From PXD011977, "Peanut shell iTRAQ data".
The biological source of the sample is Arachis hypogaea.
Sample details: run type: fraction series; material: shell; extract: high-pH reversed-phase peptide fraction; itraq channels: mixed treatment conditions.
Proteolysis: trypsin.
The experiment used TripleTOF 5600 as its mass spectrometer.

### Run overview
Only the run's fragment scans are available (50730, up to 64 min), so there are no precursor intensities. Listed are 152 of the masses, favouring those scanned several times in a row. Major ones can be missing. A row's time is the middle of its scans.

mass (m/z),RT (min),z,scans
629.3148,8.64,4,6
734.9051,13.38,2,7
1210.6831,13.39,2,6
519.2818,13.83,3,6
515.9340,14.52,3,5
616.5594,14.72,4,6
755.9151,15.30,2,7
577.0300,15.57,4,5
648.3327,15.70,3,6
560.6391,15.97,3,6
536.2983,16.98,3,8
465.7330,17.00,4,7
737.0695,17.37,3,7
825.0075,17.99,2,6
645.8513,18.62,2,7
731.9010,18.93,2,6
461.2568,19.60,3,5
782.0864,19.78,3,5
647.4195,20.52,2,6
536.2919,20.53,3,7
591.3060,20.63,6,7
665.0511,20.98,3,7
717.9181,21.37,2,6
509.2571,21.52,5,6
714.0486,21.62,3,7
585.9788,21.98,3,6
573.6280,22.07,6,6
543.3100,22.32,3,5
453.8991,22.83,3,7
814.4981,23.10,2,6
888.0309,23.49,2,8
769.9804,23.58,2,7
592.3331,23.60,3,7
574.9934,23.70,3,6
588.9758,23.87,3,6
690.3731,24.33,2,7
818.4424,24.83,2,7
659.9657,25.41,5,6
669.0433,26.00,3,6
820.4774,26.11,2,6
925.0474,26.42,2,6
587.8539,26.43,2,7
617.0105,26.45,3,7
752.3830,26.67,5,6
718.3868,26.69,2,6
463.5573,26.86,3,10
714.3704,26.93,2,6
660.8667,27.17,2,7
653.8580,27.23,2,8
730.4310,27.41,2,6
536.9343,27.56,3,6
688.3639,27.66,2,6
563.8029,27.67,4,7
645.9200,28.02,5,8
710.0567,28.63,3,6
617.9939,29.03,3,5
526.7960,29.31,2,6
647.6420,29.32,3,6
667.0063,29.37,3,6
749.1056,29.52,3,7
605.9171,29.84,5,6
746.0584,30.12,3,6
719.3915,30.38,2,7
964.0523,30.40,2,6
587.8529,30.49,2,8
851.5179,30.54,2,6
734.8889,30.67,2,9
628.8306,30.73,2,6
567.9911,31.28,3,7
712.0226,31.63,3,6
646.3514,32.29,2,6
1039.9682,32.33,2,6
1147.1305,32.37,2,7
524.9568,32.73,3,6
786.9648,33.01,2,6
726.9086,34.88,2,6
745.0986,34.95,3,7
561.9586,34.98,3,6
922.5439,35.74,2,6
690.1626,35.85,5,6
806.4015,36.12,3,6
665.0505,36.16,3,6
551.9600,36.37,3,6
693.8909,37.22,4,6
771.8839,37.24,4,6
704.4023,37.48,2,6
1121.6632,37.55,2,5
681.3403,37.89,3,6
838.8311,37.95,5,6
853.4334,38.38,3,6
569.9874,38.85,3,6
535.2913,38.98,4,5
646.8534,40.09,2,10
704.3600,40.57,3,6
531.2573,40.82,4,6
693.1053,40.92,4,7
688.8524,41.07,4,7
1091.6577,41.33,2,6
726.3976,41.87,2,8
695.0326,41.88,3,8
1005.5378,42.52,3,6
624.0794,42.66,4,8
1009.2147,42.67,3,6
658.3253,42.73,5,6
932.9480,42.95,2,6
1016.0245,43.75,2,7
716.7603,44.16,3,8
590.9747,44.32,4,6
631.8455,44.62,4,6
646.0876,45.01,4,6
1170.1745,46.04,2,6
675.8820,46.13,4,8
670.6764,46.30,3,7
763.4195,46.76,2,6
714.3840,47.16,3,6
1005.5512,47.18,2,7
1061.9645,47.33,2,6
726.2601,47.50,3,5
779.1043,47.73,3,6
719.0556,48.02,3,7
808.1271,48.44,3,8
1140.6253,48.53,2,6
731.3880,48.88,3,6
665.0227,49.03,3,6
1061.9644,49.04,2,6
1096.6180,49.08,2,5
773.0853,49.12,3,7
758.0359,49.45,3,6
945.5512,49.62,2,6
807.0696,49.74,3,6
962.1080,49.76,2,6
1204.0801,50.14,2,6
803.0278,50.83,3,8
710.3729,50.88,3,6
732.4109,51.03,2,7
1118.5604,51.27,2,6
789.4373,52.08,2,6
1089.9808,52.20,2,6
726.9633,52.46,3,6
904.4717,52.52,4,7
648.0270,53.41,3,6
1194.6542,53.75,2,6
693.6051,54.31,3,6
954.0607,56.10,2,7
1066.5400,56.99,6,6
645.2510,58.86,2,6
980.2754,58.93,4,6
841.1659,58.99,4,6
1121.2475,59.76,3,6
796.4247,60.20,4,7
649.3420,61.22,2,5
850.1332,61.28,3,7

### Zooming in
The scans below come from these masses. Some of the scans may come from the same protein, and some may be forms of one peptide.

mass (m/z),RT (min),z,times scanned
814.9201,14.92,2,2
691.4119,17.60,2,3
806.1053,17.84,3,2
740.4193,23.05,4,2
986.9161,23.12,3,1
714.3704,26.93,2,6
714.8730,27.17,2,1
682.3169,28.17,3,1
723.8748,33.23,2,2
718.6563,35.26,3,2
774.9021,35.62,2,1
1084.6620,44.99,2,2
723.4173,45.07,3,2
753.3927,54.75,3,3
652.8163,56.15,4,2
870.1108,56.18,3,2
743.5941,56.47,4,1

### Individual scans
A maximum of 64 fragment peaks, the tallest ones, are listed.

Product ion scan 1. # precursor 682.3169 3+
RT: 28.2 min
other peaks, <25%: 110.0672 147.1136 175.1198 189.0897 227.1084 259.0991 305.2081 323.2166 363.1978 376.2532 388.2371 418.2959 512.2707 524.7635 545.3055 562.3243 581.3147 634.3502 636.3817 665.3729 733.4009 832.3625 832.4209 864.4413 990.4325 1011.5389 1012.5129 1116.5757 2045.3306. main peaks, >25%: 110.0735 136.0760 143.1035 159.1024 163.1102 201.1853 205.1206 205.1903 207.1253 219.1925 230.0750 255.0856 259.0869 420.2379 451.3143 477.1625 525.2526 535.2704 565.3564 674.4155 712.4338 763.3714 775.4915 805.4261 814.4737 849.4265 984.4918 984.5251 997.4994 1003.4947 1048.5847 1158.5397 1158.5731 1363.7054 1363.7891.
Proposed sequence: [+304.2054]-DDLDSFPM[+15.9949]AIQESTR 90%
Source protein: Mitochondrial Rho GTPase (DS421_19g652850, A0A6B9V6X6)
Annotated peaks: y1 (175.1198), y3 (363.1978), b1 (420.2379), y9^2 (524.7635), b2 (535.2704), b4 (763.3714)

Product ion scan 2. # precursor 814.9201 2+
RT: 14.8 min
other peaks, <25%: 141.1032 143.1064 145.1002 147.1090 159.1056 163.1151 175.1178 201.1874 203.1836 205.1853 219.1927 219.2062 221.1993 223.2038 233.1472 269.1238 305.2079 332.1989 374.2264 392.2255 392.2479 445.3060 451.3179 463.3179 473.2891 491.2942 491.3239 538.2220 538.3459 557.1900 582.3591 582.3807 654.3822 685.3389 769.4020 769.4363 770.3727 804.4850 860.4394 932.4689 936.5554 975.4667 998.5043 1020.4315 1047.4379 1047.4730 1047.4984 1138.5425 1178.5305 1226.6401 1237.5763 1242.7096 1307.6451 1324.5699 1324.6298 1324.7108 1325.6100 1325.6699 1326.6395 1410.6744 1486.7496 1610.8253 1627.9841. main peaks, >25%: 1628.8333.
Proposed sequence: [+304.2054]-SVYDYDMK[+304.2054] 99%
Source protein: Prolyl endopeptidase (Ahy_B09g099617, A0A444XV98)
Annotated peaks: b1 (392.2479), y1 (451.3179), a2 (463.3179), y2 (582.3591), b3 (654.3822), b4 (769.4020), y4 (860.4394), b5 (932.4689), y5 (975.4667), b6 (1047.4984), y6 (1138.5425), b7 (1178.5305)

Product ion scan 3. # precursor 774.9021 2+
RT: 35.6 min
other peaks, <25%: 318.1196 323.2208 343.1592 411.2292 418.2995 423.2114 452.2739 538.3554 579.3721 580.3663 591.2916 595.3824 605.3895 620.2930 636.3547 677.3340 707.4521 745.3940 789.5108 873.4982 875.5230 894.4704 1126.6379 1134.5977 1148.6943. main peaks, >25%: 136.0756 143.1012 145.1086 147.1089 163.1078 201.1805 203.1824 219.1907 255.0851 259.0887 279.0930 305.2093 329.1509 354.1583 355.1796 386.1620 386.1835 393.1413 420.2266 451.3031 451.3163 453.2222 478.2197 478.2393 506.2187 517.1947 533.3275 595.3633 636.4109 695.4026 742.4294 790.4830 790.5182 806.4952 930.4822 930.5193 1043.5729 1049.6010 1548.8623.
Proposed sequence: YDNLIGMFGSK[+304.2054] 99%
Source protein: Histidine--tRNA ligase, cytoplasmic (Ahy_A04g021479, A0A445DKF6)
Annotated peaks: imm Y (136.0756), b2 (279.0930), tag ion (305.2093), internal DNL (343.1592), b3 (393.1413), y1 (451.3163), b4 (506.2187), y2 (538.3554), y3 (595.3633), y4 (742.4294), y6 (930.5193), y7 (1043.5729)

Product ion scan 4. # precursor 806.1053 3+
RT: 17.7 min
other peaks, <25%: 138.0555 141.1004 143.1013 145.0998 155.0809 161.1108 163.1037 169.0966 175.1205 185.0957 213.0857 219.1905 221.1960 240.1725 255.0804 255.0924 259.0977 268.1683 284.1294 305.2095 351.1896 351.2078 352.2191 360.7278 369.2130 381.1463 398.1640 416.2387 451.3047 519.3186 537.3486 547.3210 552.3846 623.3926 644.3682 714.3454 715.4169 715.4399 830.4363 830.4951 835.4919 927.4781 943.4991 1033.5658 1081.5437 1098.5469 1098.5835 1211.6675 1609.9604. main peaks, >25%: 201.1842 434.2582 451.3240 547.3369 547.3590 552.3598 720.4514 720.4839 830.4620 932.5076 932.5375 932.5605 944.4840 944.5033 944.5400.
Proposed sequence: [+304.2054]-ELPAN[+0.9840]NPGLTATPDPATK[+304.2054] 95%
Source protein: Lactoylglutathione lyase (Ahy_A03g016950, A0A445E4T5)
Annotated peaks: internal PG (155.0809), internal PA (169.0966), internal PD (213.0857), y2-17^2 (268.1683), y4-17^2 (352.2191), y4^2 (360.7278), internal PGLT (369.2130), b1 (434.2582), y1 (451.3240), b2 (547.3369), y2 (552.3598), y3 (623.3926), b4 (715.4399), y4 (720.4514), b5 (830.4620), y5 (835.4919), b6-17 (927.4781), y6 (932.5375), b6 (944.5033), y7 (1033.5658), b8-17 (1081.5437), b8 (1098.5835), b9 (1211.6675)

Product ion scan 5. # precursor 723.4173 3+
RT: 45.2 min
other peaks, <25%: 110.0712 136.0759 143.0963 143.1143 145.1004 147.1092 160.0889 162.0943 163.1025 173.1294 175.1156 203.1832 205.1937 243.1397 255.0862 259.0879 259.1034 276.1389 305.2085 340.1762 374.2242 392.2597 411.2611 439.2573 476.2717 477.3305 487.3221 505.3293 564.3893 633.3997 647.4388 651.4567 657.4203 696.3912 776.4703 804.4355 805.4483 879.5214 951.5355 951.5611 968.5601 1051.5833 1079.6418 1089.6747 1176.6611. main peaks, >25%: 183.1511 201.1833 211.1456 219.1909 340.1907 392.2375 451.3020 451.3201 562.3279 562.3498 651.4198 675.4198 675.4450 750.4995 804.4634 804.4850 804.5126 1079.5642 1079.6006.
Proposed sequence: [+304.2054]-SLGIEFQPLEVSLK[+304.2054] 99%
Source protein: NAD-dependent epimerase/dehydratase domain-containing protein (Ahy_B03g067632, A0A445A7F0)
Annotated peaks: b1 (392.2375), internal PLEV (439.2573), y1 (451.3201), a2 (477.3305), b2-18 (487.3221), b2 (505.3293), b3 (562.3498), a4 (647.4388), b4-18 (657.4203), b4 (675.4450), y4 (750.4995), b5 (804.4850), b6 (951.5355), b7 (1079.6006), y7 (1089.6747), b8 (1176.6611)

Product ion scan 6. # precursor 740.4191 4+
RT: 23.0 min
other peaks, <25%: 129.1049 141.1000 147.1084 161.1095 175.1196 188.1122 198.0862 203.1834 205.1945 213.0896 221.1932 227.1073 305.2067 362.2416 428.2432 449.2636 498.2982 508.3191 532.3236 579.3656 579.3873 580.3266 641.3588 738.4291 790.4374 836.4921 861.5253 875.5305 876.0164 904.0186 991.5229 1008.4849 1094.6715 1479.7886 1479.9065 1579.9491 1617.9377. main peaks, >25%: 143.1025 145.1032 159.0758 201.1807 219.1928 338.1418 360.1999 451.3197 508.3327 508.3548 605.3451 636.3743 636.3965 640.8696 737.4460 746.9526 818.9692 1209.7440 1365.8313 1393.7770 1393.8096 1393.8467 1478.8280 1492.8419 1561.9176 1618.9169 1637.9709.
Proposed sequence: [+304.2054]-GSGGK[+304.2054]VDALVSGIGTGGTVTGAGK[+304.2054] 99%
Source protein: Cysteine synthase (Ahy_A09g044323, A0A445BK32)
Annotated peaks: b2 (449.2636), y1 (451.3197), b5^2 (498.2982), y2 (508.3327), y3 (579.3873), b7^2 (605.3451), y4 (636.3965), b8^2 (640.8696), y5 (737.4460), b10-17^2 (738.4291), b10^2 (746.9526), b12^2 (818.9692), b13^2 (875.5305), b14^2 (904.0186), b6 (1094.6715), a9 (1365.8313), b9 (1393.8096), b11-18 (1561.9176), b11 (1579.9491), b12-18 (1618.9169)

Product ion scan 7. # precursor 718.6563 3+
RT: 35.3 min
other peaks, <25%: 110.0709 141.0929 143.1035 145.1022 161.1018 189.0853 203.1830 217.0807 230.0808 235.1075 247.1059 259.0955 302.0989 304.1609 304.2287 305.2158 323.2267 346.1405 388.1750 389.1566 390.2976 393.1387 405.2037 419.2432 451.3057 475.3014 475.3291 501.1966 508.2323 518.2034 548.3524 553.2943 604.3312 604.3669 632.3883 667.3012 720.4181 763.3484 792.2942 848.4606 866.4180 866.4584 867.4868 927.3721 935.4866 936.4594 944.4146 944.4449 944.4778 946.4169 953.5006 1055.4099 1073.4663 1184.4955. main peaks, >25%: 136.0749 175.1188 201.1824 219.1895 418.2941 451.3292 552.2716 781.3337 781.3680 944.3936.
Proposed sequence: [+304.2054]-LGEDFSEQYNDFTER 99%
Source protein: Apoptosis inhibitor 5 (Ahy_A03g011478, A0A445DQT5)
Annotated peaks: imm Y (136.0749), y1 (175.1188), internal SE-28 (189.0853), internal SE (217.0807), internal FS (235.1075), internal GED (302.0989), y2 (304.1609), y3-17 (388.1750), a1 (390.2976), internal YND (393.1387), y3 (405.2037), b1 (418.2941), y4 (552.2716), b3 (604.3669), y5 (667.3012), y6-18 (763.3484), y6 (781.3337), b5-18 (848.4606), b5 (866.4584), y7-17 (927.3721), b6-18 (935.4866), y7 (944.4146), b6 (953.5006), y9-17 (1184.4955)

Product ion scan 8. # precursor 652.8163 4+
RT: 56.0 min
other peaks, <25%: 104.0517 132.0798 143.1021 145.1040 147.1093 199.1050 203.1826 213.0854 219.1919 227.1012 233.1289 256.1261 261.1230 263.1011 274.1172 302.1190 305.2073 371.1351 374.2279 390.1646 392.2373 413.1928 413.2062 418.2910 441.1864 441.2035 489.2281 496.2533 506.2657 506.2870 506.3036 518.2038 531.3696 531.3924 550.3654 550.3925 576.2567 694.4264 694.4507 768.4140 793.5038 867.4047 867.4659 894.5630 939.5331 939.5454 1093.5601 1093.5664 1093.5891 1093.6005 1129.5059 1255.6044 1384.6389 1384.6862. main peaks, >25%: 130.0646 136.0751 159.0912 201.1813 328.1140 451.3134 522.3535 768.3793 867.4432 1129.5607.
Proposed sequence: [+304.2054]-SNFDVFDWSIPDDLMAK[+304.2054] 99%
Source protein: NADP-dependent oxidoreductase domain-containing protein (Ahy_B02g060791, A0A445AJC3)
Annotated peaks: imm M (104.0517), imm W (159.0912), internal PDD (328.1140), b1 (392.2373), y1 (451.3134), b2 (506.2870), y2 (522.3535), b4 (768.3793), b5 (867.4432), y7 (1093.5891), b7 (1129.5607), b9-18 (1384.6389)

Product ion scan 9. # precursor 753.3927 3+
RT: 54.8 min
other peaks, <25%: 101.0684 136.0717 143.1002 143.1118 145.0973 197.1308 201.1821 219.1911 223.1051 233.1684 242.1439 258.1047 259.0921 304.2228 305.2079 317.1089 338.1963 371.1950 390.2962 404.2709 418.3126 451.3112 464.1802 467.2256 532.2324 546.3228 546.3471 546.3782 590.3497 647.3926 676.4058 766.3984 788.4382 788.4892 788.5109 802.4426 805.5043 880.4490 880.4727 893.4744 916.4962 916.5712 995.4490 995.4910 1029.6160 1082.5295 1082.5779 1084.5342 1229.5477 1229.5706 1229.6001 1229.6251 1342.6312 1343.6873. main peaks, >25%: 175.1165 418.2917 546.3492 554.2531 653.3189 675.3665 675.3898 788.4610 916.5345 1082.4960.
Proposed sequence: [+304.2054]-IQEIQLFSDNLVSYER 99%
Source protein: Prolyl endopeptidase (Ahy_B09g099617, A0A444XV98)
Annotated peaks: imm Y (136.0717), y1 (175.1165), internal QE (258.1047), tag ion (305.2079), internal SDN (317.1089), a1 (390.2962), b1 (418.2917), y3 (467.2256), b2 (546.3492), y4 (554.2531), a3 (647.3926), y5 (653.3189), b3 (675.3898), y6 (766.3984), b4 (788.4892), y7 (880.4490), b5 (916.5345), y8 (995.4910), b6 (1029.6160), y9 (1082.4960), y10 (1229.5706), y11 (1342.6312)

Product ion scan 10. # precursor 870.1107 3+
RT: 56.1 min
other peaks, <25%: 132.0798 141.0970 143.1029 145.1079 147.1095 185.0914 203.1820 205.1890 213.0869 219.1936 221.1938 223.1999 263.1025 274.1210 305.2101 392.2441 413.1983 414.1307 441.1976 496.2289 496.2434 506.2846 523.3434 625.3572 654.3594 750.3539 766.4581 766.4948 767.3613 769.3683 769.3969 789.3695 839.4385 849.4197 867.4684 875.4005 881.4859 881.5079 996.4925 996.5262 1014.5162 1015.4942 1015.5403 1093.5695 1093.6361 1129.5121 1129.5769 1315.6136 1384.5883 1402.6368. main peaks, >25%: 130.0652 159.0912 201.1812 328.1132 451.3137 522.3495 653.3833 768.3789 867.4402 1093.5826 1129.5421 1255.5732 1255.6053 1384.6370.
Same neutral mass as scan 8, in a different charge state and at about the same time. Shared peaks include that scan's b1, b2, b4, b5, b7, y1, y2 and y7.
Proposed sequence: [+304.2054]-SNFDVFDWSIPDDLMAK[+304.2054] 99%
Source protein: NADP-dependent oxidoreductase domain-containing protein (Ahy_B02g060791, A0A445AJC3)
Annotated peaks: imm W (159.0912), internal PD-28 (185.0914), internal PD (213.0869), internal FD (263.1025), tag ion (305.2101), internal PDD (328.1132), b1 (392.2441), internal SIPD (413.1983), internal IPDD (441.1976), y1 (451.3137), b2 (506.2846), y2 (522.3495), a3 (625.3572), y3 (653.3833), b4-18 (750.3539), y4 (766.4948), b4 (768.3789), b5-18 (849.4197), b5 (867.4402), y5 (881.5079), b6-18 (996.4925), y6 (996.5262), b6 (1014.5162), y7 (1093.5826), b7 (1129.5421), b8 (1315.6136), b9-18 (1384.6370), b9 (1402.6368)

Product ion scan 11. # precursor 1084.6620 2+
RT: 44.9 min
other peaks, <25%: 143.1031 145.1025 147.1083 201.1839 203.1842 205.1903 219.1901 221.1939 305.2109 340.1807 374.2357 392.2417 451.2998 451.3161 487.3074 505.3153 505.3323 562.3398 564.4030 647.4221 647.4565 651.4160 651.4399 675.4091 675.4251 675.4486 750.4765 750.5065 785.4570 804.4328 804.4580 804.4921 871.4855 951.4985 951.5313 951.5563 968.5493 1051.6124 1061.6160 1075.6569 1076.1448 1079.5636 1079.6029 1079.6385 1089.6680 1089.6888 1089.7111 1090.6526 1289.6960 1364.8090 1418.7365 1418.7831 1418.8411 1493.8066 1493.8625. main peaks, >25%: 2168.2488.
Same neutral mass as scan 5, in a different charge state and at about the same time. Shared peaks include scan 5's b2, b3, b5, b6, b7, y1, y4 and y7.
Proposed sequence: [+304.2054]-SLGIEFQPLEVSLK[+304.2054] 99%
Source protein: NAD-dependent epimerase/dehydratase domain-containing protein (Ahy_B03g067632, A0A445A7F0)
Annotated peaks: tag ion (305.2109), b1 (392.2417), y1 (451.3161), b2 (505.3323), b3 (562.3398), y2 (564.4030), y3 (651.4399), b4 (675.4251), y4 (750.5065), b5 (804.4921), b6 (951.5563), a7 (1051.6124), parent-18^2 (1075.6569), parent-17^2 (1076.1448), b7 (1079.6029), y7 (1089.6888), y9 (1364.8090), b10 (1418.7831), y10 (1493.8625)

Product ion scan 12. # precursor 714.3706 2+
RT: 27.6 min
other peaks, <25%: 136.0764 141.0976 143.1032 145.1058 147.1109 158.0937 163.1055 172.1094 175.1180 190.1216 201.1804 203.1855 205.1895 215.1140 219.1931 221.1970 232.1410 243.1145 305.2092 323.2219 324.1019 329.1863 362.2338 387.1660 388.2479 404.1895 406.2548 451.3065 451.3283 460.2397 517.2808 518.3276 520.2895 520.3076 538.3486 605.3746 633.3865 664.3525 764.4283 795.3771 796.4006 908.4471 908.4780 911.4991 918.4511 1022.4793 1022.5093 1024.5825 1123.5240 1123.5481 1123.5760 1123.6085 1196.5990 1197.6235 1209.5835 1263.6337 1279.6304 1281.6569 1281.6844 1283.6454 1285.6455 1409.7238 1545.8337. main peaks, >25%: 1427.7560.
Proposed sequence: [+304.2054]-TNIMFLGDGR 95%
Source protein: Pectinesterase (Ahy_B02g057814, A0A445AD05)
Annotated peaks: y1-17 (158.0937), y1 (175.1180), y2-17 (215.1140), y2 (232.1410), y4-17 (387.1660), y4 (404.1895), b1 (406.2548), y5 (517.2808), b2 (520.3076), b3 (633.3865), y6 (664.3525), b4 (764.4283), y7 (795.3771), y8 (908.4780), b5 (911.4991), y9 (1022.5093), b6 (1024.5825), parent (1427.7560)

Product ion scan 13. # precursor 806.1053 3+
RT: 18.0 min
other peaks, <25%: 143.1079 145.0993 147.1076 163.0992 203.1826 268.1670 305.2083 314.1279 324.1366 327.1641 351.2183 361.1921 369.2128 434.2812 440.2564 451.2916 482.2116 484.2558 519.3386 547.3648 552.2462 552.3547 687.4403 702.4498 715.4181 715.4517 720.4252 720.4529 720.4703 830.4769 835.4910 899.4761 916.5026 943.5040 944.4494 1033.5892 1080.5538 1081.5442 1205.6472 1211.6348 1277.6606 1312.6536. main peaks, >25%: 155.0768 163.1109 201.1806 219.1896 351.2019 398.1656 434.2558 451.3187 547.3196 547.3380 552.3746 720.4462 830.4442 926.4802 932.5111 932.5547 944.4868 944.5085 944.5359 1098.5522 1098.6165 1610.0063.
Same precursor as scan 4 and at about the same time. The peaks in common include that scan's b1, b2, b5, b6, y1, y4, y5 and y7.
Proposed sequence: [+304.2054]-ELPAN[+0.9840]NPGLTATPDPATK[+304.2054] 90%; or [+304.2054]-ELPANN[+0.9840]PGLTATPDPATK[+304.2054] 5%
Source protein: Lactoylglutathione lyase (Ahy_A03g016950, A0A445E4T5)
Annotated peaks under the best match: internal PGL (268.1670), internal PGLT (369.2128), internal PAN[+0.9840]N (398.1656), b1 (434.2558), y1 (451.3187), a2 (519.3386), b2 (547.3380), y2 (552.3746), y4-18 (702.4498), b4 (715.4181), y4 (720.4529), b5 (830.4442), y5 (835.4910), a6 (916.5026), b6-18 (926.4802), b6 (944.5085), y7 (1033.5892), b8-18 (1080.5538), b8-17 (1081.5442), b8 (1098.5522), y9 (1205.6472), b9 (1211.6348)

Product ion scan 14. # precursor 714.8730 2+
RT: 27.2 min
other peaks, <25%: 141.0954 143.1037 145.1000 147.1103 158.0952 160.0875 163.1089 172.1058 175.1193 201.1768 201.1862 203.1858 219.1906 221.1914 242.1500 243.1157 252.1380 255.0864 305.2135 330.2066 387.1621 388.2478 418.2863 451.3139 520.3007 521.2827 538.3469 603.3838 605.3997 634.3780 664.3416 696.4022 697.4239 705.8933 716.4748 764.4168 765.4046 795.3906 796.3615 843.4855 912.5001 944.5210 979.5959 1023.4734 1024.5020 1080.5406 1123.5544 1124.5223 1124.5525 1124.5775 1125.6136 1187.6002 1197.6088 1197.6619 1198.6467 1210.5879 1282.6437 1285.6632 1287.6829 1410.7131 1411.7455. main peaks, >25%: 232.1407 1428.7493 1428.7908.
Proposed sequence: [+304.2054]-TN[+0.9840]IMFIGDGR 45%; or [+304.2054]-TN[+0.9840]IMFLGDGR 45%
Source protein: Pectinesterase (Ahy_B02g057814, A0A445AD05)
Annotated peaks under the best match: y1-17 (158.0952), y1 (175.1193), y2 (232.1407), tag ion (305.2135), y4-17 (387.1621), b2 (521.2827), b3 (634.3780), y6 (664.3416), b4 (765.4046), y7 (795.3906), y9 (1023.4734), b8 (1197.6088), parent (1428.7493)

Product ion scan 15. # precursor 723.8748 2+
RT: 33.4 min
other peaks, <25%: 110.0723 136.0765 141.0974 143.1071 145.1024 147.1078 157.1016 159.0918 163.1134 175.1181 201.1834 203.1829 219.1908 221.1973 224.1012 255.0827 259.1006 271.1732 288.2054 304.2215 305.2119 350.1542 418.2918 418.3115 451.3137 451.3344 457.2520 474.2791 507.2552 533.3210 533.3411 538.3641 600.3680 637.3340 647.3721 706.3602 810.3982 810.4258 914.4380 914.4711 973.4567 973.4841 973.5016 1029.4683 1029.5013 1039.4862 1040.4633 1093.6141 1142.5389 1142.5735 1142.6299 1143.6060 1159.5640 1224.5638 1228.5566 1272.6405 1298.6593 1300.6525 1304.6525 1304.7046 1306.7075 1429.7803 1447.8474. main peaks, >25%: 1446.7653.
Proposed sequence: [+304.2054]-IDNYYWLR 99%
Source protein: Prolyl endopeptidase (Ahy_B09g099617, A0A444XV98)
Annotated peaks: imm Y (136.0765), imm W (159.0918), y1 (175.1181), y2-17 (271.1732), y2 (288.2054), tag ion (305.2119), b1 (418.2918), y3-17 (457.2520), y3 (474.2791), b2 (533.3210), y4 (637.3340), b3 (647.3721), b4 (810.4258), y6 (914.4380), b5 (973.5016), y7 (1029.4683), b6-17 (1142.5389), b6 (1159.5640), b7 (1272.6405), parent (1446.7653)

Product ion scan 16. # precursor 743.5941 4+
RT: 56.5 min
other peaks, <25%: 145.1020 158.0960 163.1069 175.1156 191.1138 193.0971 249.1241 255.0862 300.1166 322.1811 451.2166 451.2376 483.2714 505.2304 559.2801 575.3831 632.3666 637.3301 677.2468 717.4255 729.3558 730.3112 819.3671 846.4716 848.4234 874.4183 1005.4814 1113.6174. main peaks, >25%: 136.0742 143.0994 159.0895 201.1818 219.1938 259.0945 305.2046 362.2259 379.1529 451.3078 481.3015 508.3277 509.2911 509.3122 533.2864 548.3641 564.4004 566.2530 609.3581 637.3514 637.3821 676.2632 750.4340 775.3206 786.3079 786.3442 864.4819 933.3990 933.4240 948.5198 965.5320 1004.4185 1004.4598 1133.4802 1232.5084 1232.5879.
Proposed sequence: [+304.2054]-GFQLNTPSDFNDVVEAFGYDEFR 99%
Source protein: TauD/TfdA-like domain-containing protein (Ahy_B08g094427, A0A444Y8Y6)
Annotated peaks: imm Y (136.0742), y1 (175.1156), internal PSD (300.1166), y2 (322.1811), b1 (362.2259), y3 (451.2376), a2 (481.3015), b2 (509.3122), y4 (566.2530), a3 (609.3581), b3 (637.3514), b4 (750.4340), y6 (786.3442), b5-18 (846.4716), b5 (864.4819), y7 (933.3990), b6-17 (948.5198), b6 (965.5320), y8 (1004.4598), y9 (1133.4802)

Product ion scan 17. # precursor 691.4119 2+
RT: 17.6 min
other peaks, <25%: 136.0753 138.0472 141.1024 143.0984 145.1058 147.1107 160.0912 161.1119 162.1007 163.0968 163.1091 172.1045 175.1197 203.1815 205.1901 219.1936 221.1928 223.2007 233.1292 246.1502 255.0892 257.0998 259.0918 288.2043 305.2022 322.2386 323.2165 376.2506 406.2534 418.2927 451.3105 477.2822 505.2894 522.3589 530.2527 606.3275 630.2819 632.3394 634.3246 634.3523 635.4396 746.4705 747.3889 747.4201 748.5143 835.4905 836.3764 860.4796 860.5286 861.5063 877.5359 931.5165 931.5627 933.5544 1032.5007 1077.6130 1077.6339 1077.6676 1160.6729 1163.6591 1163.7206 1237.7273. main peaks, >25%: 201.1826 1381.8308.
Proposed sequence: [+304.2054]-AEEILAK[+304.2054] 95%
Source protein: Cysteine synthase (Ahy_A09g044323, A0A445BK32)
Annotated peaks: b1 (376.2506), y1 (451.3105), b2 (505.2894), y2 (522.3589), b3 (634.3246), y3 (635.4396), b4 (747.4201), y4 (748.5143), y5-17 (860.5286)

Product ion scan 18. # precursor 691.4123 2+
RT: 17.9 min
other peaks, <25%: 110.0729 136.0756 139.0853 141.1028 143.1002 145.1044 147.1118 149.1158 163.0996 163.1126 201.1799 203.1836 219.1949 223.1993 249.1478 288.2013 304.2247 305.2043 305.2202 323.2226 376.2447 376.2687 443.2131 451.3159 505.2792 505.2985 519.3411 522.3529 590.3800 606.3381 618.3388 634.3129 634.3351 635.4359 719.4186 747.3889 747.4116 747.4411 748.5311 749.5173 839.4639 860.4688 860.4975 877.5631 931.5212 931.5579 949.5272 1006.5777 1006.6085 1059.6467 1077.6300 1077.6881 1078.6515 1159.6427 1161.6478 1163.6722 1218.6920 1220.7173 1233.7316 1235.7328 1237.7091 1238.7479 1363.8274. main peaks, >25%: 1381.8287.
The same precursor as scan 17 and at about the same time. Recurring here: scan 17's b1, b2, b3, b4, y1, y2, y3 and y4.
Proposed sequence: [+304.2054]-AEEILAK[+304.2054] 95%
Source protein: Cysteine synthase (Ahy_A09g044323, A0A445BK32)
Annotated peaks: b1 (376.2447), y1 (451.3159), b2 (505.2985), y2 (522.3529), a3 (606.3381), b3 (634.3351), y3 (635.4359), a4 (719.4186), b4 (747.4116), y4 (748.5311), b5 (860.4975), y5 (877.5631), b6 (931.5579), y6 (1006.6085)

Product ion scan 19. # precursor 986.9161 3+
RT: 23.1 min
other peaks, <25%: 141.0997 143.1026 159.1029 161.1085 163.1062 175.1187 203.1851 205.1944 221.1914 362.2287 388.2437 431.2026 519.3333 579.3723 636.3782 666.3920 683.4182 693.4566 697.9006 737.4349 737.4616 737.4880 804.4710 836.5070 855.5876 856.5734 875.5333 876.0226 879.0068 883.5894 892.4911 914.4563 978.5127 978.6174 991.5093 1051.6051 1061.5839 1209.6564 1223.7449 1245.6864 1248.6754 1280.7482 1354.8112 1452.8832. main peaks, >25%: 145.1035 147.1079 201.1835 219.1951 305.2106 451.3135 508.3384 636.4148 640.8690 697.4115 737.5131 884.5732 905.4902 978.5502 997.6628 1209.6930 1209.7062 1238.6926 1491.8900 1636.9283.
The same neutral mass as scan 6, in a different charge state and at about the same time. Shared peaks include that scan's b8^2, b13^2, y1, y2 and y5.
Proposed sequence: [+304.2054]-GSGGK[+304.2054]VDALVSGIGTGGTVTGAGK[+304.2054] 99%
Source protein: Cysteine synthase (Ahy_A09g044323, A0A445BK32)
Annotated peaks: tag ion (305.2106), b1 (362.2287), y1 (451.3135), y2 (508.3384), y3 (579.3723), b8^2 (640.8690), b9^2 (697.4115), y5 (737.4349), y6 (836.5070), b13^2 (875.5333), y9 (1051.6051), y11 (1209.6564), b7 (1209.7062), b23-18^2 (1245.6864), b8 (1280.7482), b12 (1636.9283)

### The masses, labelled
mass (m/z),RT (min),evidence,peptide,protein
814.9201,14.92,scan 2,[+304.2054]-SVYDYDMK[+304.2054],Prolyl endopeptidase (A0A444XV98)
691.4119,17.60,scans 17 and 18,[+304.2054]-AEEILAK[+304.2054],Cysteine synthase (A0A445BK32)
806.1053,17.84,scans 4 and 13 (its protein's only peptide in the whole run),[+304.2054]-ELPAN[+0.9840]NPGLTATPDPATK[+304.2054],Lactoylglutathione lyase (A0A445E4T5) (rests on one peptide)
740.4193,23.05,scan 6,[+304.2054]-GSGGK[+304.2054]VDALVSGIGTGGTVTGAGK[+304.2054],Cysteine synthase (A0A445BK32)
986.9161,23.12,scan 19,[+304.2054]-GSGGK[+304.2054]VDALVSGIGTGGTVTGAGK[+304.2054],Cysteine synthase (A0A445BK32)
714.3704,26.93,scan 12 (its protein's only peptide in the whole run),[+304.2054]-TNIMFLGDGR,Pectinesterase (A0A445AD05) (rests on one peptide)
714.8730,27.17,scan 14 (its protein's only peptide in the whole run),[+304.2054]-TN[+0.9840]IMFIGDGR (I or L uncertain),Pectinesterase (A0A445AD05) (rests on one peptide)
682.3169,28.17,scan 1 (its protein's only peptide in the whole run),[+304.2054]-DDLDSFPM[+15.9949]AIQESTR,Mitochondrial Rho GTPase (A0A6B9V6X6) (rests on one peptide)
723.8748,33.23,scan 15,[+304.2054]-IDNYYWLR,Prolyl endopeptidase (A0A444XV98)
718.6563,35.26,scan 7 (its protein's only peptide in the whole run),[+304.2054]-LGEDFSEQYNDFTER,Apoptosis inhibitor 5 (A0A445DQT5) (rests on one peptide)
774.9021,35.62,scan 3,YDNLIGMFGSK[+304.2054],"Histidine--tRNA ligase, cytoplasmic (A0A445DKF6)"
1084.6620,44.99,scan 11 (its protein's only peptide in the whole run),[+304.2054]-SLGIEFQPLEVSLK[+304.2054],NAD-dependent epimerase/dehydratase domain-containing protein (A0A445A7F0) (rests on one peptide)
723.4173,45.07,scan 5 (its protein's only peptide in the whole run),[+304.2054]-SLGIEFQPLEVSLK[+304.2054],NAD-dependent epimerase/dehydratase domain-containing protein (A0A445A7F0) (rests on one peptide)
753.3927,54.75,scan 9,[+304.2054]-IQEIQLFSDNLVSYER,Prolyl endopeptidase (A0A444XV98)
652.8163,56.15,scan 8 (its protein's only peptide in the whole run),[+304.2054]-SNFDVFDWSIPDDLMAK[+304.2054],NADP-dependent oxidoreductase domain-containing protein (A0A445AJC3) (rests on one peptide)
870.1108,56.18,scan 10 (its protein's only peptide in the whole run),[+304.2054]-SNFDVFDWSIPDDLMAK[+304.2054],NADP-dependent oxidoreductase domain-containing protein (A0A445AJC3) (rests on one peptide)
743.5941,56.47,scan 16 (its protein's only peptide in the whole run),[+304.2054]-GFQLNTPSDFNDVVEAFGYDEFR,TauD/TfdA-like domain-containing protein (A0A444Y8Y6) (rests on one peptide)

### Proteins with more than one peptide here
- Scans 2, 9 and 15: 3 peptides of Prolyl endopeptidase (Ahy_B09g099617, A0A444XV98). These scans cover residues 90-97, 401-416 and 477-484 of its 776 residues.
- Scans 6, 17, 18 and 19: 2 peptides of Cysteine synthase (Ahy_A09g044323, A0A445BK32). These scans cover residues 135-141 and 171-194 of its 325 residues.
- Scans 12 and 14: 2 peptides of Pectinesterase (Ahy_B02g057814, A0A445AD05). These scans cover residues 338-347 of its 600 residues.